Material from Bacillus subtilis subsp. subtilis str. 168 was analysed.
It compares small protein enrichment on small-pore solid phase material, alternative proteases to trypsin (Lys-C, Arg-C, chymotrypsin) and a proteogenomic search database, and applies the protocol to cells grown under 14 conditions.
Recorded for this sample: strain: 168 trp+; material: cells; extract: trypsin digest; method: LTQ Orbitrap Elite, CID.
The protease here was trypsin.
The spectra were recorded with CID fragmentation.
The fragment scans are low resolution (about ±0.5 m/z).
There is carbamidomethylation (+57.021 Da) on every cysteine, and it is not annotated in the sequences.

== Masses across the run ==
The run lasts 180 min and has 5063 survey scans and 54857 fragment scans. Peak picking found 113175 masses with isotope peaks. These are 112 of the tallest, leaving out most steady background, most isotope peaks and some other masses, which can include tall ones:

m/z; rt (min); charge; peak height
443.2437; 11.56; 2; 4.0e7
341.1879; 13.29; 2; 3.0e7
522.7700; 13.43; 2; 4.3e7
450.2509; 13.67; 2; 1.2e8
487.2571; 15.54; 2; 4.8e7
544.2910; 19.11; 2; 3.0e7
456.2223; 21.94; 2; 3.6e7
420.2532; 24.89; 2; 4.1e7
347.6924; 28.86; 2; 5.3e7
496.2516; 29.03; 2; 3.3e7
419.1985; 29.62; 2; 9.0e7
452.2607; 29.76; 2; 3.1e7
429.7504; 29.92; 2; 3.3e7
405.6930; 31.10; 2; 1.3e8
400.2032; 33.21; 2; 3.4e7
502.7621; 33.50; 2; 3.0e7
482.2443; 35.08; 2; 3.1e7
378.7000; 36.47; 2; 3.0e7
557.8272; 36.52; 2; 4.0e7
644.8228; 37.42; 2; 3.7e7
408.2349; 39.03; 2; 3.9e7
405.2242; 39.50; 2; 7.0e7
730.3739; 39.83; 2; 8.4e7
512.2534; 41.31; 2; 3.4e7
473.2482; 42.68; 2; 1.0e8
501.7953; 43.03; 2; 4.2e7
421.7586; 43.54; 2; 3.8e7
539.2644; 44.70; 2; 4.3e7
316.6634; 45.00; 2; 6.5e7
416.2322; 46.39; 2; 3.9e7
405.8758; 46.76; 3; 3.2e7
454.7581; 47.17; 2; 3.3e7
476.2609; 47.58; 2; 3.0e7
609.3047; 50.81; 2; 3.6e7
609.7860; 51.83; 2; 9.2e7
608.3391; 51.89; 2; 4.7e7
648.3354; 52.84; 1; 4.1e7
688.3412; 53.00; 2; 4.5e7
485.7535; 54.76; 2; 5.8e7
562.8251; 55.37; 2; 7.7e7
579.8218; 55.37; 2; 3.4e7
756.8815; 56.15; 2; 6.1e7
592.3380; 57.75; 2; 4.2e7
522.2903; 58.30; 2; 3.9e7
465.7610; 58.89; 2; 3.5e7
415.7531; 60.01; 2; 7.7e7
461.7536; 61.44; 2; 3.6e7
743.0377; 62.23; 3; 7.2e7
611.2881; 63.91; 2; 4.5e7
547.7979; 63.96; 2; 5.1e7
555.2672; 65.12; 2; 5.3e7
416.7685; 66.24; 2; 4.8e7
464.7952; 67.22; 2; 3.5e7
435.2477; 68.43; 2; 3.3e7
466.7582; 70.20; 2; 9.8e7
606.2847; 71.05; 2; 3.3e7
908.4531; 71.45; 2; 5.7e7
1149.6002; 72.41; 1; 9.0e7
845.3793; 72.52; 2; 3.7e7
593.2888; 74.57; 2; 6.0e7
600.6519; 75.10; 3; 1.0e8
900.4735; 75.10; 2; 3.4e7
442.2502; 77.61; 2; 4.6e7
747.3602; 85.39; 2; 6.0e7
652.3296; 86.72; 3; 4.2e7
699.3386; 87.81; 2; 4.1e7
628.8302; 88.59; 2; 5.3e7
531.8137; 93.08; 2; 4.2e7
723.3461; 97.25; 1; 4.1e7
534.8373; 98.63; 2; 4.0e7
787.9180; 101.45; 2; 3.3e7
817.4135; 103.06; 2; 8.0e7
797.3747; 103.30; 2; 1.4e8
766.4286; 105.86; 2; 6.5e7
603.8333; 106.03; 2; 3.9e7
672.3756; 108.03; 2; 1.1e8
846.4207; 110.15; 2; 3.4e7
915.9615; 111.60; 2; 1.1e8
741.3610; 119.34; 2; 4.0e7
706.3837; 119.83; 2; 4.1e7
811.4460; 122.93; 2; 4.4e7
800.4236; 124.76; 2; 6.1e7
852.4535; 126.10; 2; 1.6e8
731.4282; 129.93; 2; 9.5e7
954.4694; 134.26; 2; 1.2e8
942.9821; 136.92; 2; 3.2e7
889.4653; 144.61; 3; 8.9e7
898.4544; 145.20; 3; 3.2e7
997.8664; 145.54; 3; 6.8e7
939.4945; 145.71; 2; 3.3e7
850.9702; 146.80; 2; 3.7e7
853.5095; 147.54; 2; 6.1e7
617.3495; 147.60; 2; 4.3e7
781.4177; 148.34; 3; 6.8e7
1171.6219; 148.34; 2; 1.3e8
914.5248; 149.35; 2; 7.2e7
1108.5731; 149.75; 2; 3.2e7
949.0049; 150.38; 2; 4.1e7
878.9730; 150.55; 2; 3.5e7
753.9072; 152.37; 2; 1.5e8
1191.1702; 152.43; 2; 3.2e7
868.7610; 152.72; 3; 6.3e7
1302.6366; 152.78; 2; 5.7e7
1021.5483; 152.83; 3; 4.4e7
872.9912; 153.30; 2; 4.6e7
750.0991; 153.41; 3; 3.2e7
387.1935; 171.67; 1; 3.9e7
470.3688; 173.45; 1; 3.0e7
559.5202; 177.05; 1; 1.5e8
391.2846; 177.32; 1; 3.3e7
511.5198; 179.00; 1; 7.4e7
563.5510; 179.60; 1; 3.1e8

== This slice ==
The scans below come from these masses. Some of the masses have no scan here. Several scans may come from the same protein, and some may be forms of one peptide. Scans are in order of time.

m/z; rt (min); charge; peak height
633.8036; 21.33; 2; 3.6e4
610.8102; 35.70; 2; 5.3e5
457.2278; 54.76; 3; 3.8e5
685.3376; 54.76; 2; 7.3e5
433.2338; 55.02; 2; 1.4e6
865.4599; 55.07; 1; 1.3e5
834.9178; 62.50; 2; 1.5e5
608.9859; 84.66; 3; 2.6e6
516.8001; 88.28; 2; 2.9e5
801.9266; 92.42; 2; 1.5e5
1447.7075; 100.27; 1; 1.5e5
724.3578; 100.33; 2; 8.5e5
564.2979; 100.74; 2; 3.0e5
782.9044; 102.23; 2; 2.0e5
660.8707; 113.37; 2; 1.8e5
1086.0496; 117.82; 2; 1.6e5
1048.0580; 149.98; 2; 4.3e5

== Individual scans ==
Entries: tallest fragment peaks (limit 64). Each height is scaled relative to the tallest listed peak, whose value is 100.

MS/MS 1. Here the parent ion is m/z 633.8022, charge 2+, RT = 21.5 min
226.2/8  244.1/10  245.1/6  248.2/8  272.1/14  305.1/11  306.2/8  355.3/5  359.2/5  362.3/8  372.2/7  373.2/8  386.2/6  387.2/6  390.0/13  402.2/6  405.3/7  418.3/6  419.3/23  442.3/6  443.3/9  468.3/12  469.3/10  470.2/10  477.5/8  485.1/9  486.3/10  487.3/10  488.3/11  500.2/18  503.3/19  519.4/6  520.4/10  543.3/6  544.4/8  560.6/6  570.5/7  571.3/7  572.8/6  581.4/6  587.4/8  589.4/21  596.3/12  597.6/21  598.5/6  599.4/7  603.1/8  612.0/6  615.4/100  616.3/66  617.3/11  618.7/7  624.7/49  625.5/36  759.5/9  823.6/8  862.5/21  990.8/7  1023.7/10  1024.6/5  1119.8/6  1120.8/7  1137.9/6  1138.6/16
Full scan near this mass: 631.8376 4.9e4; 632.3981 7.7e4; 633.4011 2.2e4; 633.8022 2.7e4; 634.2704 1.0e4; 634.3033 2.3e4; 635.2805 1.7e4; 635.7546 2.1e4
Explained peaks: 624.7 is precursor-H2O^2, 1138.6 is y9, 596.3 is y5, 244.1 is b2, 1023.7 is y8, 759.5 is y6, 226.2 is b2-H2O, 362.3 is y3, 248.2 is y2, 1024.6 is y8 13C
Rank 1: KDTYYAYNTK (80%)

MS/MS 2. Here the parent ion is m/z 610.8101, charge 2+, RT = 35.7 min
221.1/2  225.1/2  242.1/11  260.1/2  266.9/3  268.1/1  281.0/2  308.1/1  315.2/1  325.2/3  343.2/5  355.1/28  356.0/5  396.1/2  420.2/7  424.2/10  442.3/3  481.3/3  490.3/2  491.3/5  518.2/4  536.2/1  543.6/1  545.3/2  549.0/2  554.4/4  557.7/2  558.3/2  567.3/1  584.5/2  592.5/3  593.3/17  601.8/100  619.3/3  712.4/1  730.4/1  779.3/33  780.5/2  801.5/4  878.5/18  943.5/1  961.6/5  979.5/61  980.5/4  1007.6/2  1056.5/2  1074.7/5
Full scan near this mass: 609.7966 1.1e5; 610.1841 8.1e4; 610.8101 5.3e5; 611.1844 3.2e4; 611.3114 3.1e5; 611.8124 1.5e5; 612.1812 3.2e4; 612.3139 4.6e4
Explained peaks: 601.8 is precursor-H2O^2, 979.5 is y8, 779.3 is y6, 878.5 is y7, 242.1 is b2, 424.2 is b4-H2O, 420.2 is y3, 343.2 is b3, 491.3 is y4, 1074.7 is b9, 554.4 is y9^2, 980.5 is y8 13C, 801.5 is b7, 619.3 is y5, 325.2 is b3-H2O, 442.3 is b4, 490.3 is y8^2, 545.3 is y9-H2O^2, 780.5 is y6 13C, 730.4 is b6
Rank 1: LQTVCQACIK (99%)

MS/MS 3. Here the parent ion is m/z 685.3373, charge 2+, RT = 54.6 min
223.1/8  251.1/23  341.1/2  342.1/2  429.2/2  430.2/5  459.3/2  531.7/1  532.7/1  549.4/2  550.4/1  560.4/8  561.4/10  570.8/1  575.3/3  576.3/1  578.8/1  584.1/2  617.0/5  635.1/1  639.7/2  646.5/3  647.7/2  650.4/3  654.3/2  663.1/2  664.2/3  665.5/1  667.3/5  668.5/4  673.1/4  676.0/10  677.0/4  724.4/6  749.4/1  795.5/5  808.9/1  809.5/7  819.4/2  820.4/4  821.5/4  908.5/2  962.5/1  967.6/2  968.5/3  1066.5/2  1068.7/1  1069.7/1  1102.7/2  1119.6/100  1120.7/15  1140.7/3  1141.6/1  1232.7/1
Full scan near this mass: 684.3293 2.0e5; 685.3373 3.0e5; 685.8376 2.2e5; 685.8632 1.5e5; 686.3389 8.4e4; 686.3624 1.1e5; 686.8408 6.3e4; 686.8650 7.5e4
Explained peaks: 1119.6 is y9, 251.1 is b2, 1120.7 is y9 13C, 561.4 is y4, 676.0 is precursor-H2O^2, 560.4 is y9^2, 223.1 is a2, 809.5 is b7, 724.4 is y5, 617.0 is y10^2, 795.5 is y6, 646.5 is b6, 575.3 is b5, 1102.7 is y9-NH3, 647.7 is b6 13C, 576.3 is b5 13C
Rank 1: HLPNLAYPCER (99%)

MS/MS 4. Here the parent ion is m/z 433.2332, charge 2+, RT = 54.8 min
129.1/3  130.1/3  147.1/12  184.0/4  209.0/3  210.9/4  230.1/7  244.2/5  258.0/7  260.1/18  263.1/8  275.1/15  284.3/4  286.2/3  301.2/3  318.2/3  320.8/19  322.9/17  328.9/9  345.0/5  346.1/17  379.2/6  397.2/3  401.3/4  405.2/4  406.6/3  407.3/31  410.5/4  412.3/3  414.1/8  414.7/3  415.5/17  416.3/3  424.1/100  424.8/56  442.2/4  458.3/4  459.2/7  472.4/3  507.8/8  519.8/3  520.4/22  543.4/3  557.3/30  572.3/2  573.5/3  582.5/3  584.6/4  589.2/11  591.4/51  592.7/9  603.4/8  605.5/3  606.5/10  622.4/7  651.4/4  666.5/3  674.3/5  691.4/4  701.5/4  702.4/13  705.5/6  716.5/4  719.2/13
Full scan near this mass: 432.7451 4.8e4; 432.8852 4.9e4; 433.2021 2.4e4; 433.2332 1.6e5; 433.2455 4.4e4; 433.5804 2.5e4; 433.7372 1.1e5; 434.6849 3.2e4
Explained peaks: 424.1 is precursor-H2O^2, 591.4 is y5, 407.3 is y3, 520.4 is y4, 260.1 is y2, 346.1 is b3, 275.1 is b2, 702.4 is b6-NH3, 719.2 is b6, 147.1 is y1, 589.2 is b5-NH3, 606.5 is b5, 459.2 is b4, 258.0 is b2-NH3, 705.5 is y6, 442.2 is b4-NH3, 130.1 is y1-NH3, 318.2 is a3, 129.1 is y1-H2O
Rank 1: CNALFLK (99%)

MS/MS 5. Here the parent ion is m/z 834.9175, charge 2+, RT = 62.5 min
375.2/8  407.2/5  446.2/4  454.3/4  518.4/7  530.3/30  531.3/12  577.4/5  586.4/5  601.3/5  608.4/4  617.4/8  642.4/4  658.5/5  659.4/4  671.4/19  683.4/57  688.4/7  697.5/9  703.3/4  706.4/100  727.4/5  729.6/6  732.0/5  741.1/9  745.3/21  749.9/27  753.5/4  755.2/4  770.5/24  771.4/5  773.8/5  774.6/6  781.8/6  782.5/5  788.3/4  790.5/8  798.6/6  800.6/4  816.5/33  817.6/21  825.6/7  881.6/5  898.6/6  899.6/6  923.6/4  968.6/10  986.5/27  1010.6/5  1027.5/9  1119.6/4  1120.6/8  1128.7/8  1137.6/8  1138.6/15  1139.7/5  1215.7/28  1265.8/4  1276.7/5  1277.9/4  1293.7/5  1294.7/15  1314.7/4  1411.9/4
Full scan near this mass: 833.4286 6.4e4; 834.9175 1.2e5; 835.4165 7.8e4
Explained peaks: 706.4 is y13^2, 683.4 is y6, 1215.7 is y11, 986.5 is b10, 749.9 is y14^2, 770.5 is y7, 1294.7 is b13, 968.6 is b10-H2O, 1027.5 is y9, 697.5 is y13-H2O^2, 741.1 is y14-H2O^2, 375.2 is y3, 1128.7 is y10, 898.6 is y8, 1010.6 is y9-NH3, 1276.7 is b13-H2O, 586.4 is y5, 1277.9 is b13-H2O 13C, 642.4 is b7, 454.3 is b5, 608.4 is y11^2, 1411.9 is y13, 1314.7 is y12
Rank 1: GLSPVSTEQSPPNPMK (99%)

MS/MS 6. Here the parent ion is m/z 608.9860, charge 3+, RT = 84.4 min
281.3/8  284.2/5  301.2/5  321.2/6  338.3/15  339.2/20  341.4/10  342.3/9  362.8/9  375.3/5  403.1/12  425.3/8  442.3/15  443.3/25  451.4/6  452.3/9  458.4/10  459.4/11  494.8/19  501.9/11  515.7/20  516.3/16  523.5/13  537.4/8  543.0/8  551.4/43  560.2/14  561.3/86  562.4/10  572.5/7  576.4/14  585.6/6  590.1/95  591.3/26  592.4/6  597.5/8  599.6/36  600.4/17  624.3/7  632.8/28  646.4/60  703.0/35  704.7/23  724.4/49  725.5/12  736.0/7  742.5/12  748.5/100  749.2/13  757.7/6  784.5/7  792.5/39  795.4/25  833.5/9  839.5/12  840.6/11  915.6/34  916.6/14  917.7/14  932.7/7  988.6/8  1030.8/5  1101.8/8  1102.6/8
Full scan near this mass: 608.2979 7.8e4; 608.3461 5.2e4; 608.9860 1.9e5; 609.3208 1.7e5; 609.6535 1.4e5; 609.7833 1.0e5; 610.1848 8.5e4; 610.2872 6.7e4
Relative to scan 3, the neutral mass is about 455.28 Da heavier. Recurring here: scan 3's y4, y5 and y6. Moved by the same mass: scan 3's b5 to 1030.8 (b9 here), b6 to 1101.8 (b10 here).
Explained peaks: 561.3 is y4, 724.4 is y5, 551.4 is b10^2, 792.5 is y13^2, 632.8 is b11^2, 795.4 is y6, 338.3 is b3-NH3, 576.4 is b5-NH3, 917.7 is b8, 725.5 is y5 13C, 459.4 is b8^2, 562.4 is y4 13C, 362.8 is y5^2, 281.3 is y4^2, 1101.8 is b10, 736.0 is y12^2, 1030.8 is b9
Rank 1: IQITHLPNLAYPCER (99%)

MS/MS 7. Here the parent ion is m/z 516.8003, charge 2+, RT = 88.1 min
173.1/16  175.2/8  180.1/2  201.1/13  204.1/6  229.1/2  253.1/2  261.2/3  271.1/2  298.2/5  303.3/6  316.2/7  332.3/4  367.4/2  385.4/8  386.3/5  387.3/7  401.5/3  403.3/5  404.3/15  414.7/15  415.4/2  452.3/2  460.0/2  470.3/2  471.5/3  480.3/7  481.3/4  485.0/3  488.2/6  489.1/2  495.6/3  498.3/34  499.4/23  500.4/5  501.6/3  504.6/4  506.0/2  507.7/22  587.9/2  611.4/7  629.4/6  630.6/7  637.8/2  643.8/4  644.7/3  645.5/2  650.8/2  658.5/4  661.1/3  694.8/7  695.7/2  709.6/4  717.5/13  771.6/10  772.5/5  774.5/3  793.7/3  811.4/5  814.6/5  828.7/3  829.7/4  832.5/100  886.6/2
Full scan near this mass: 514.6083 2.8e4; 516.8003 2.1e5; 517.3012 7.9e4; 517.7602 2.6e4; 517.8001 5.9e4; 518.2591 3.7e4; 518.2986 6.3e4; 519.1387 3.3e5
Explained peaks: 832.5 is y8, 498.3 is b5-H2O, 507.7 is precursor-H2O^2, 173.1 is a2, 404.3 is y4, 717.5 is y7, 201.1 is b2, 385.4 is b4-H2O, 611.4 is b6-H2O, 316.2 is b3, 387.3 is y4-NH3, 303.3 is y3, 204.1 is y2, 629.4 is b6, 403.3 is b4, 298.2 is b3-H2O, 811.4 is b8-H2O, 886.6 is b9
Rank 1: SIDSLLTVGK (99%)

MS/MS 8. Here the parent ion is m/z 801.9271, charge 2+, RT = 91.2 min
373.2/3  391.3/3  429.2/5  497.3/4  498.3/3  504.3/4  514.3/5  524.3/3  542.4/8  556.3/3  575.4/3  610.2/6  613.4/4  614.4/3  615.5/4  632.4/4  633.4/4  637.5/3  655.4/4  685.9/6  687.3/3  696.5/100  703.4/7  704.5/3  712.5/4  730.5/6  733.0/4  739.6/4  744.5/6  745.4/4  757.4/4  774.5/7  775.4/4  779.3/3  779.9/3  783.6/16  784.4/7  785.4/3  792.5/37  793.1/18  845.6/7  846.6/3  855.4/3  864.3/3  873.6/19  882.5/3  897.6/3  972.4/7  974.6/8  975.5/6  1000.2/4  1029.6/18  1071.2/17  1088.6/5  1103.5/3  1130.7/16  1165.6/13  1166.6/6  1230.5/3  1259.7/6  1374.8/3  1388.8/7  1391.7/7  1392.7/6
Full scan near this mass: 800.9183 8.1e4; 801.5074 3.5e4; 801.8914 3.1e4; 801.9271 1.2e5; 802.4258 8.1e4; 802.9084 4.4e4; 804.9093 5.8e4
Explained peaks: 792.5 is precursor-H2O^2, 873.6 is y7, 1029.6 is y9, 1130.7 is y10, 1388.8 is y12, 744.5 is y6, 1259.7 is y11, 730.5 is b7, 615.5 is y5, 712.5 is b7-H2O, 613.4 is b6-H2O, 556.3 is b5-H2O, 373.2 is y3, 1230.5 is b11
Rank 1: ITEETGVEEELILK (99%)

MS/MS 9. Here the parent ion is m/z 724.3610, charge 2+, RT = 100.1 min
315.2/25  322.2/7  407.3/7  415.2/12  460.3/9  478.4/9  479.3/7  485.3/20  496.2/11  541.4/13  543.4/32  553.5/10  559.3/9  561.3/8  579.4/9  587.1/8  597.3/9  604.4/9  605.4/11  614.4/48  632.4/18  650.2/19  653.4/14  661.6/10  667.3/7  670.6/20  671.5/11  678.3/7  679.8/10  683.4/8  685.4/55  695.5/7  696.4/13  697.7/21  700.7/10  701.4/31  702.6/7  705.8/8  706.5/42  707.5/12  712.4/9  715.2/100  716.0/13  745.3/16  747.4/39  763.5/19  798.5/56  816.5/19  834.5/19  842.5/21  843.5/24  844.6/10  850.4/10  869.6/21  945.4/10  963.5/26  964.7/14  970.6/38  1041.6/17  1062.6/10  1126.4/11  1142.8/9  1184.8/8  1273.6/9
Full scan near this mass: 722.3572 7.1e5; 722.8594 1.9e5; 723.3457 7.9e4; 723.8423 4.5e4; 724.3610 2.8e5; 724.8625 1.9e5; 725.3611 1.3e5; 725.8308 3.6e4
Explained peaks: 715.2 is precursor-H2O^2, 798.5 is y6, 685.4 is y5, 614.4 is y4, 970.6 is y8, 963.5 is b10, 869.6 is y7, 485.3 is y3, 834.5 is b9, 763.5 is b8, 816.5 is b9-H2O, 632.4 is b7-H2O, 1041.6 is y9, 653.4 is y11^2, 460.3 is b5-H2O, 579.4 is b6, 1273.6 is b12, 597.3 is y4-NH3, 561.3 is b6-H2O, 322.2 is y2, 667.3 is y5-H2O, 407.3 is b4
Rank 1: AAYTATAIAEYFR (99%)

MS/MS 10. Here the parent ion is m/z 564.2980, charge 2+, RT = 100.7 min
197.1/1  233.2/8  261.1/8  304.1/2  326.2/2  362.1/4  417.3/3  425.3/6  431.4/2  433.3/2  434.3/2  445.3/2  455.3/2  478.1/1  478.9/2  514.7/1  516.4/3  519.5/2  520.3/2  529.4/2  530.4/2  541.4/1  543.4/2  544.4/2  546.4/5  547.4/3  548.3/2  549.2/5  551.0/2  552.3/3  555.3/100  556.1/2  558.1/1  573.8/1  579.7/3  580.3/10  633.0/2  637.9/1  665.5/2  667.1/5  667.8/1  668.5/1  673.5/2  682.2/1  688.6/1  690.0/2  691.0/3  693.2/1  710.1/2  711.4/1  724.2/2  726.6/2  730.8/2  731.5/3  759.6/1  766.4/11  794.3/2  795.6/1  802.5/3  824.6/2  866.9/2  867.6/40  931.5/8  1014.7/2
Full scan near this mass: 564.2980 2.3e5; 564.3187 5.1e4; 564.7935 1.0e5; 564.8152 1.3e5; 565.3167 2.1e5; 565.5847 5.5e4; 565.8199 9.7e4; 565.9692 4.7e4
Explained peaks: 555.3 is precursor-H2O^2, 867.6 is y6, 766.4 is y5, 580.3 is y4, 233.2 is a2, 261.1 is b2, 362.1 is b3, 417.3 is y3, 824.6 is b6, 304.1 is y2, 434.3 is y6^2
Rank 1: IFTWYLER (99%)

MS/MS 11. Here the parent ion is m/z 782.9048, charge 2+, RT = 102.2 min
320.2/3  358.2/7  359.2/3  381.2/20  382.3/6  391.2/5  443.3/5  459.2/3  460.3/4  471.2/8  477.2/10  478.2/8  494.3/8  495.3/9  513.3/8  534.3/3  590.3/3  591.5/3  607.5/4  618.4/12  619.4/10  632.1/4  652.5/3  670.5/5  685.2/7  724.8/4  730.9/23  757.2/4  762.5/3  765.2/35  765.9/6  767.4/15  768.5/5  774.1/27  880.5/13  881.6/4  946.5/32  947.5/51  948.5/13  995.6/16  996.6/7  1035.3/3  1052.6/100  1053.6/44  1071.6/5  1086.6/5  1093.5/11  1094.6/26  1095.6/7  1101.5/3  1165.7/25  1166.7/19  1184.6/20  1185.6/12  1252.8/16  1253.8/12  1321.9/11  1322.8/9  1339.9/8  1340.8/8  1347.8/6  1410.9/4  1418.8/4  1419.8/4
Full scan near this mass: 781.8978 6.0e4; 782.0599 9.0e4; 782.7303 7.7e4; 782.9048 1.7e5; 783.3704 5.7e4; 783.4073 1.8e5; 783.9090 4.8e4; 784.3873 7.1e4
Explained peaks: 1052.6 is y9, 1053.6 is y9 13C, 774.1 is precursor-H2O^2, 1165.7 is y10, 1184.6 is b12, 381.2 is y3, 1166.7 is y10 13C, 1252.8 is y11, 995.6 is y8, 767.4 is y6, 880.5 is y7, 1185.6 is b12 13C, 1253.8 is y11 13C, 477.2 is y4-NH3, 495.3 is b6-H2O, 513.3 is b6, 494.3 is y4, 685.2 is b8, 996.6 is y8 13C, 1347.8 is b13, 1071.6 is b11, 670.5 is y12^2, 768.5 is y6 13C, 607.5 is y5, 1418.8 is b14, 881.6 is y7 13C, 1419.8 is b14 13C, 590.3 is y5-NH3
Rank 1: GPASSIGDLCLIYAK (99%)

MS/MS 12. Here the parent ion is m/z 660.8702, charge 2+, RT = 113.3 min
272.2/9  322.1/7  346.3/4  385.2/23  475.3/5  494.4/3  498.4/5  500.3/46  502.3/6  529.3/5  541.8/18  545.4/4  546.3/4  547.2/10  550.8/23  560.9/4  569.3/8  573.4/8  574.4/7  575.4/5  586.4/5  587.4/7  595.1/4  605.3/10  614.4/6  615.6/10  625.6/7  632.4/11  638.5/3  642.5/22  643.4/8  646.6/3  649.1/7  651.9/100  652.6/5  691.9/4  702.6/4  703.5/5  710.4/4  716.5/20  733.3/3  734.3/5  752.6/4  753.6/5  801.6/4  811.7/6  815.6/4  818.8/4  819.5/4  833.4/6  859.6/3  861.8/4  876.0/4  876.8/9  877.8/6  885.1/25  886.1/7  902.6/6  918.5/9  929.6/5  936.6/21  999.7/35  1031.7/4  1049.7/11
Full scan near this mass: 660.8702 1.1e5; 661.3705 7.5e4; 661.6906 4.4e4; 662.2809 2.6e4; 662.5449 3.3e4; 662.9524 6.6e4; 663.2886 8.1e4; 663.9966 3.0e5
Explained peaks: 651.9 is precursor-H2O^2, 500.3 is y9^2, 999.7 is y9, 550.8 is y10^2, 385.2 is y3, 936.6 is b9, 716.5 is y6, 541.8 is y10-H2O^2, 632.4 is y11^2, 1049.7 is b10, 605.3 is b6, 272.2 is y2, 918.5 is b9-H2O, 569.3 is y5, 322.1 is b3, 587.4 is b6-H2O, 902.6 is y8, 734.3 is b7-H2O, 498.4 is y4, 815.6 is y7, 1031.7 is b10-H2O
Rank 1: GYTPSVFAILPR (99%)

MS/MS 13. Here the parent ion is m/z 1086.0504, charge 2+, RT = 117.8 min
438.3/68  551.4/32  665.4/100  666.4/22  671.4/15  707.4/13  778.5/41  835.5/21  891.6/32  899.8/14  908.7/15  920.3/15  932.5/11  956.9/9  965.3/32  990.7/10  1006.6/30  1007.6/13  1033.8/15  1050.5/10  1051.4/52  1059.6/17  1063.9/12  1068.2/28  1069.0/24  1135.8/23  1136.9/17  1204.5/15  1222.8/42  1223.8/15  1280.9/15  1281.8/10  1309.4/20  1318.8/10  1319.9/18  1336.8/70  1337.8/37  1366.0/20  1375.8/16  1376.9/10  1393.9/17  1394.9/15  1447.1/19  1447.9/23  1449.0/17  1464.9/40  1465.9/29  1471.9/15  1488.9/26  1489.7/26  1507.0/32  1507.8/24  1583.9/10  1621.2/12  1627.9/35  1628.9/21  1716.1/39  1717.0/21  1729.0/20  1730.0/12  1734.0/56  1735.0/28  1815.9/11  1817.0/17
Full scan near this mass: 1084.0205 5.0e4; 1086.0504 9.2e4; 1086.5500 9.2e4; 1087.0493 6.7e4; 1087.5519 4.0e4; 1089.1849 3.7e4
Explained peaks: 665.4 is y6, 1336.8 is y12, 438.3 is y4, 1734.0 is b15, 1222.8 is y11, 778.5 is y7, 1464.9 is y13, 1337.8 is y12 13C, 1627.9 is y14, 551.4 is y5, 965.3 is y17^2, 891.6 is y8, 1507.0 is b13, 1006.6 is y9, 1465.9 is y13 13C, 1735.0 is b15 13C, 1488.9 is b13-H2O, 1507.8 is b13 13C, 1135.8 is y10, 666.4 is y6 13C, 835.5 is b7, 1628.9 is y14 13C, 1729.0 is y15, 1136.9 is y10 13C, 1375.8 is b12-H2O, 908.7 is y16^2, 1223.8 is y11 13C, 1007.6 is y9 13C, 707.4 is b6, 1730.0 is y15 13C, 1815.9 is y16, 932.5 is b8-NH3, 1376.9 is b12-H2O 13C
Rank 1: ELLSTYQNSEDLINIGAYK (99%)

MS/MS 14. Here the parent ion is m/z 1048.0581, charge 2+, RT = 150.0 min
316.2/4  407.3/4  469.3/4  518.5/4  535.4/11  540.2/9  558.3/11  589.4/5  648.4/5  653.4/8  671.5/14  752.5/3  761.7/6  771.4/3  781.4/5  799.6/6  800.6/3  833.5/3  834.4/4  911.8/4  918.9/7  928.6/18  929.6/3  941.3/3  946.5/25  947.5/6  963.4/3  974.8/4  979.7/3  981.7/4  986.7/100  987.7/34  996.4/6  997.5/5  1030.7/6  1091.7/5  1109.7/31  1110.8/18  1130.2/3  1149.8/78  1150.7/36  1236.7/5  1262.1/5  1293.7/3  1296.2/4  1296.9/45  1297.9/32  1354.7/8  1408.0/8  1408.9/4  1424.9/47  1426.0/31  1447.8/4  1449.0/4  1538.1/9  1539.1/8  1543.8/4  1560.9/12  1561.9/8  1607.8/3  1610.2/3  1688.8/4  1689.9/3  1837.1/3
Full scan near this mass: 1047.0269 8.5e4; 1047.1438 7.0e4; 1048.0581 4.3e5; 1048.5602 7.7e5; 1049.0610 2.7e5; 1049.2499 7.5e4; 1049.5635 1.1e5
Explained peaks: 986.7 is y8, 1149.8 is y9, 1424.9 is y11, 1296.9 is y10, 1150.7 is y9 13C, 987.7 is y8 13C, 1297.9 is y10 13C, 1109.7 is b9, 1426.0 is y11 13C, 946.5 is b8, 1110.8 is b9 13C, 928.6 is b8-H2O, 671.5 is b6, 1560.9 is b13, 558.3 is b5, 535.4 is y4, 1538.1 is y12, 653.4 is b6-H2O, 1408.0 is y11-NH3, 1561.9 is b13 13C, 1539.1 is y12 13C, 799.6 is b7, 947.5 is b8 13C, 761.7 is y6, 1091.7 is b9-H2O, 648.4 is y5, 781.4 is b7-H2O, 407.3 is y3, 518.5 is y4-NH3, 469.3 is b4-H2O, 1447.8 is b12, 1449.0 is b12 13C, 1408.9 is y11-NH3 13C, 1543.8 is b13-NH3, 800.6 is b7 13C, 771.4 is a7
Rank 1: EIDEAIQFYPQLIQFLK (99%)

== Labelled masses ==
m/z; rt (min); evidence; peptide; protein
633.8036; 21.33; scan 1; KDTYYAYNTK (uncertain); yvyF, if the peptide is right
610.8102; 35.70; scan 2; LQTVCQACIK; yvyF
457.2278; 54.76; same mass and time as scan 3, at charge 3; HLPNLAYPCER; yvyF
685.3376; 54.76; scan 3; HLPNLAYPCER; yvyF
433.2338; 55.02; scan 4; CNALFLK; yvyF
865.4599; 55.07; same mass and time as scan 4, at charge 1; CNALFLK; yvyF
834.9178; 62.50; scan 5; GLSPVSTEQSPPNPMK; fliI
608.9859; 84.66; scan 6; IQITHLPNLAYPCER; yvyF
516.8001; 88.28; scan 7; SIDSLLTVGK; fliI
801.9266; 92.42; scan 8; ITEETGVEEELILK; yvyF
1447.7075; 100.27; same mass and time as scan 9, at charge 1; AAYTATAIAEYFR; fliI
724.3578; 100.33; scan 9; AAYTATAIAEYFR; fliI
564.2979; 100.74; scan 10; IFTWYLER; coaA
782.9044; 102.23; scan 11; GPASSIGDLCLIYAK; fliI
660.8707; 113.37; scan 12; GYTPSVFAILPR; fliI
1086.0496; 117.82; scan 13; ELLSTYQNSEDLINIGAYK; fliI
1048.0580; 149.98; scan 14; EIDEAIQFYPQLIQFLK; fliI

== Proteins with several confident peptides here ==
- Scans 2, 3, 4, 6 and 8: 5 peptides of Uncharacterized protein YvyF (yvyF, P39807). These scans cover residues 10-16, 19-28, 54-67 and 74-88 of its 139 residues. Scan 1 may belong here too.
- Scans 5, 7, 9, 11, 12, 13 and 14: 7 peptides of Flagellum-specific ATP synthase (fliI, P23445). These scans cover residues 34-48, 119-134, 148-157, 232-244, 279-290, 374-392 and 398-414 of its 438 residues.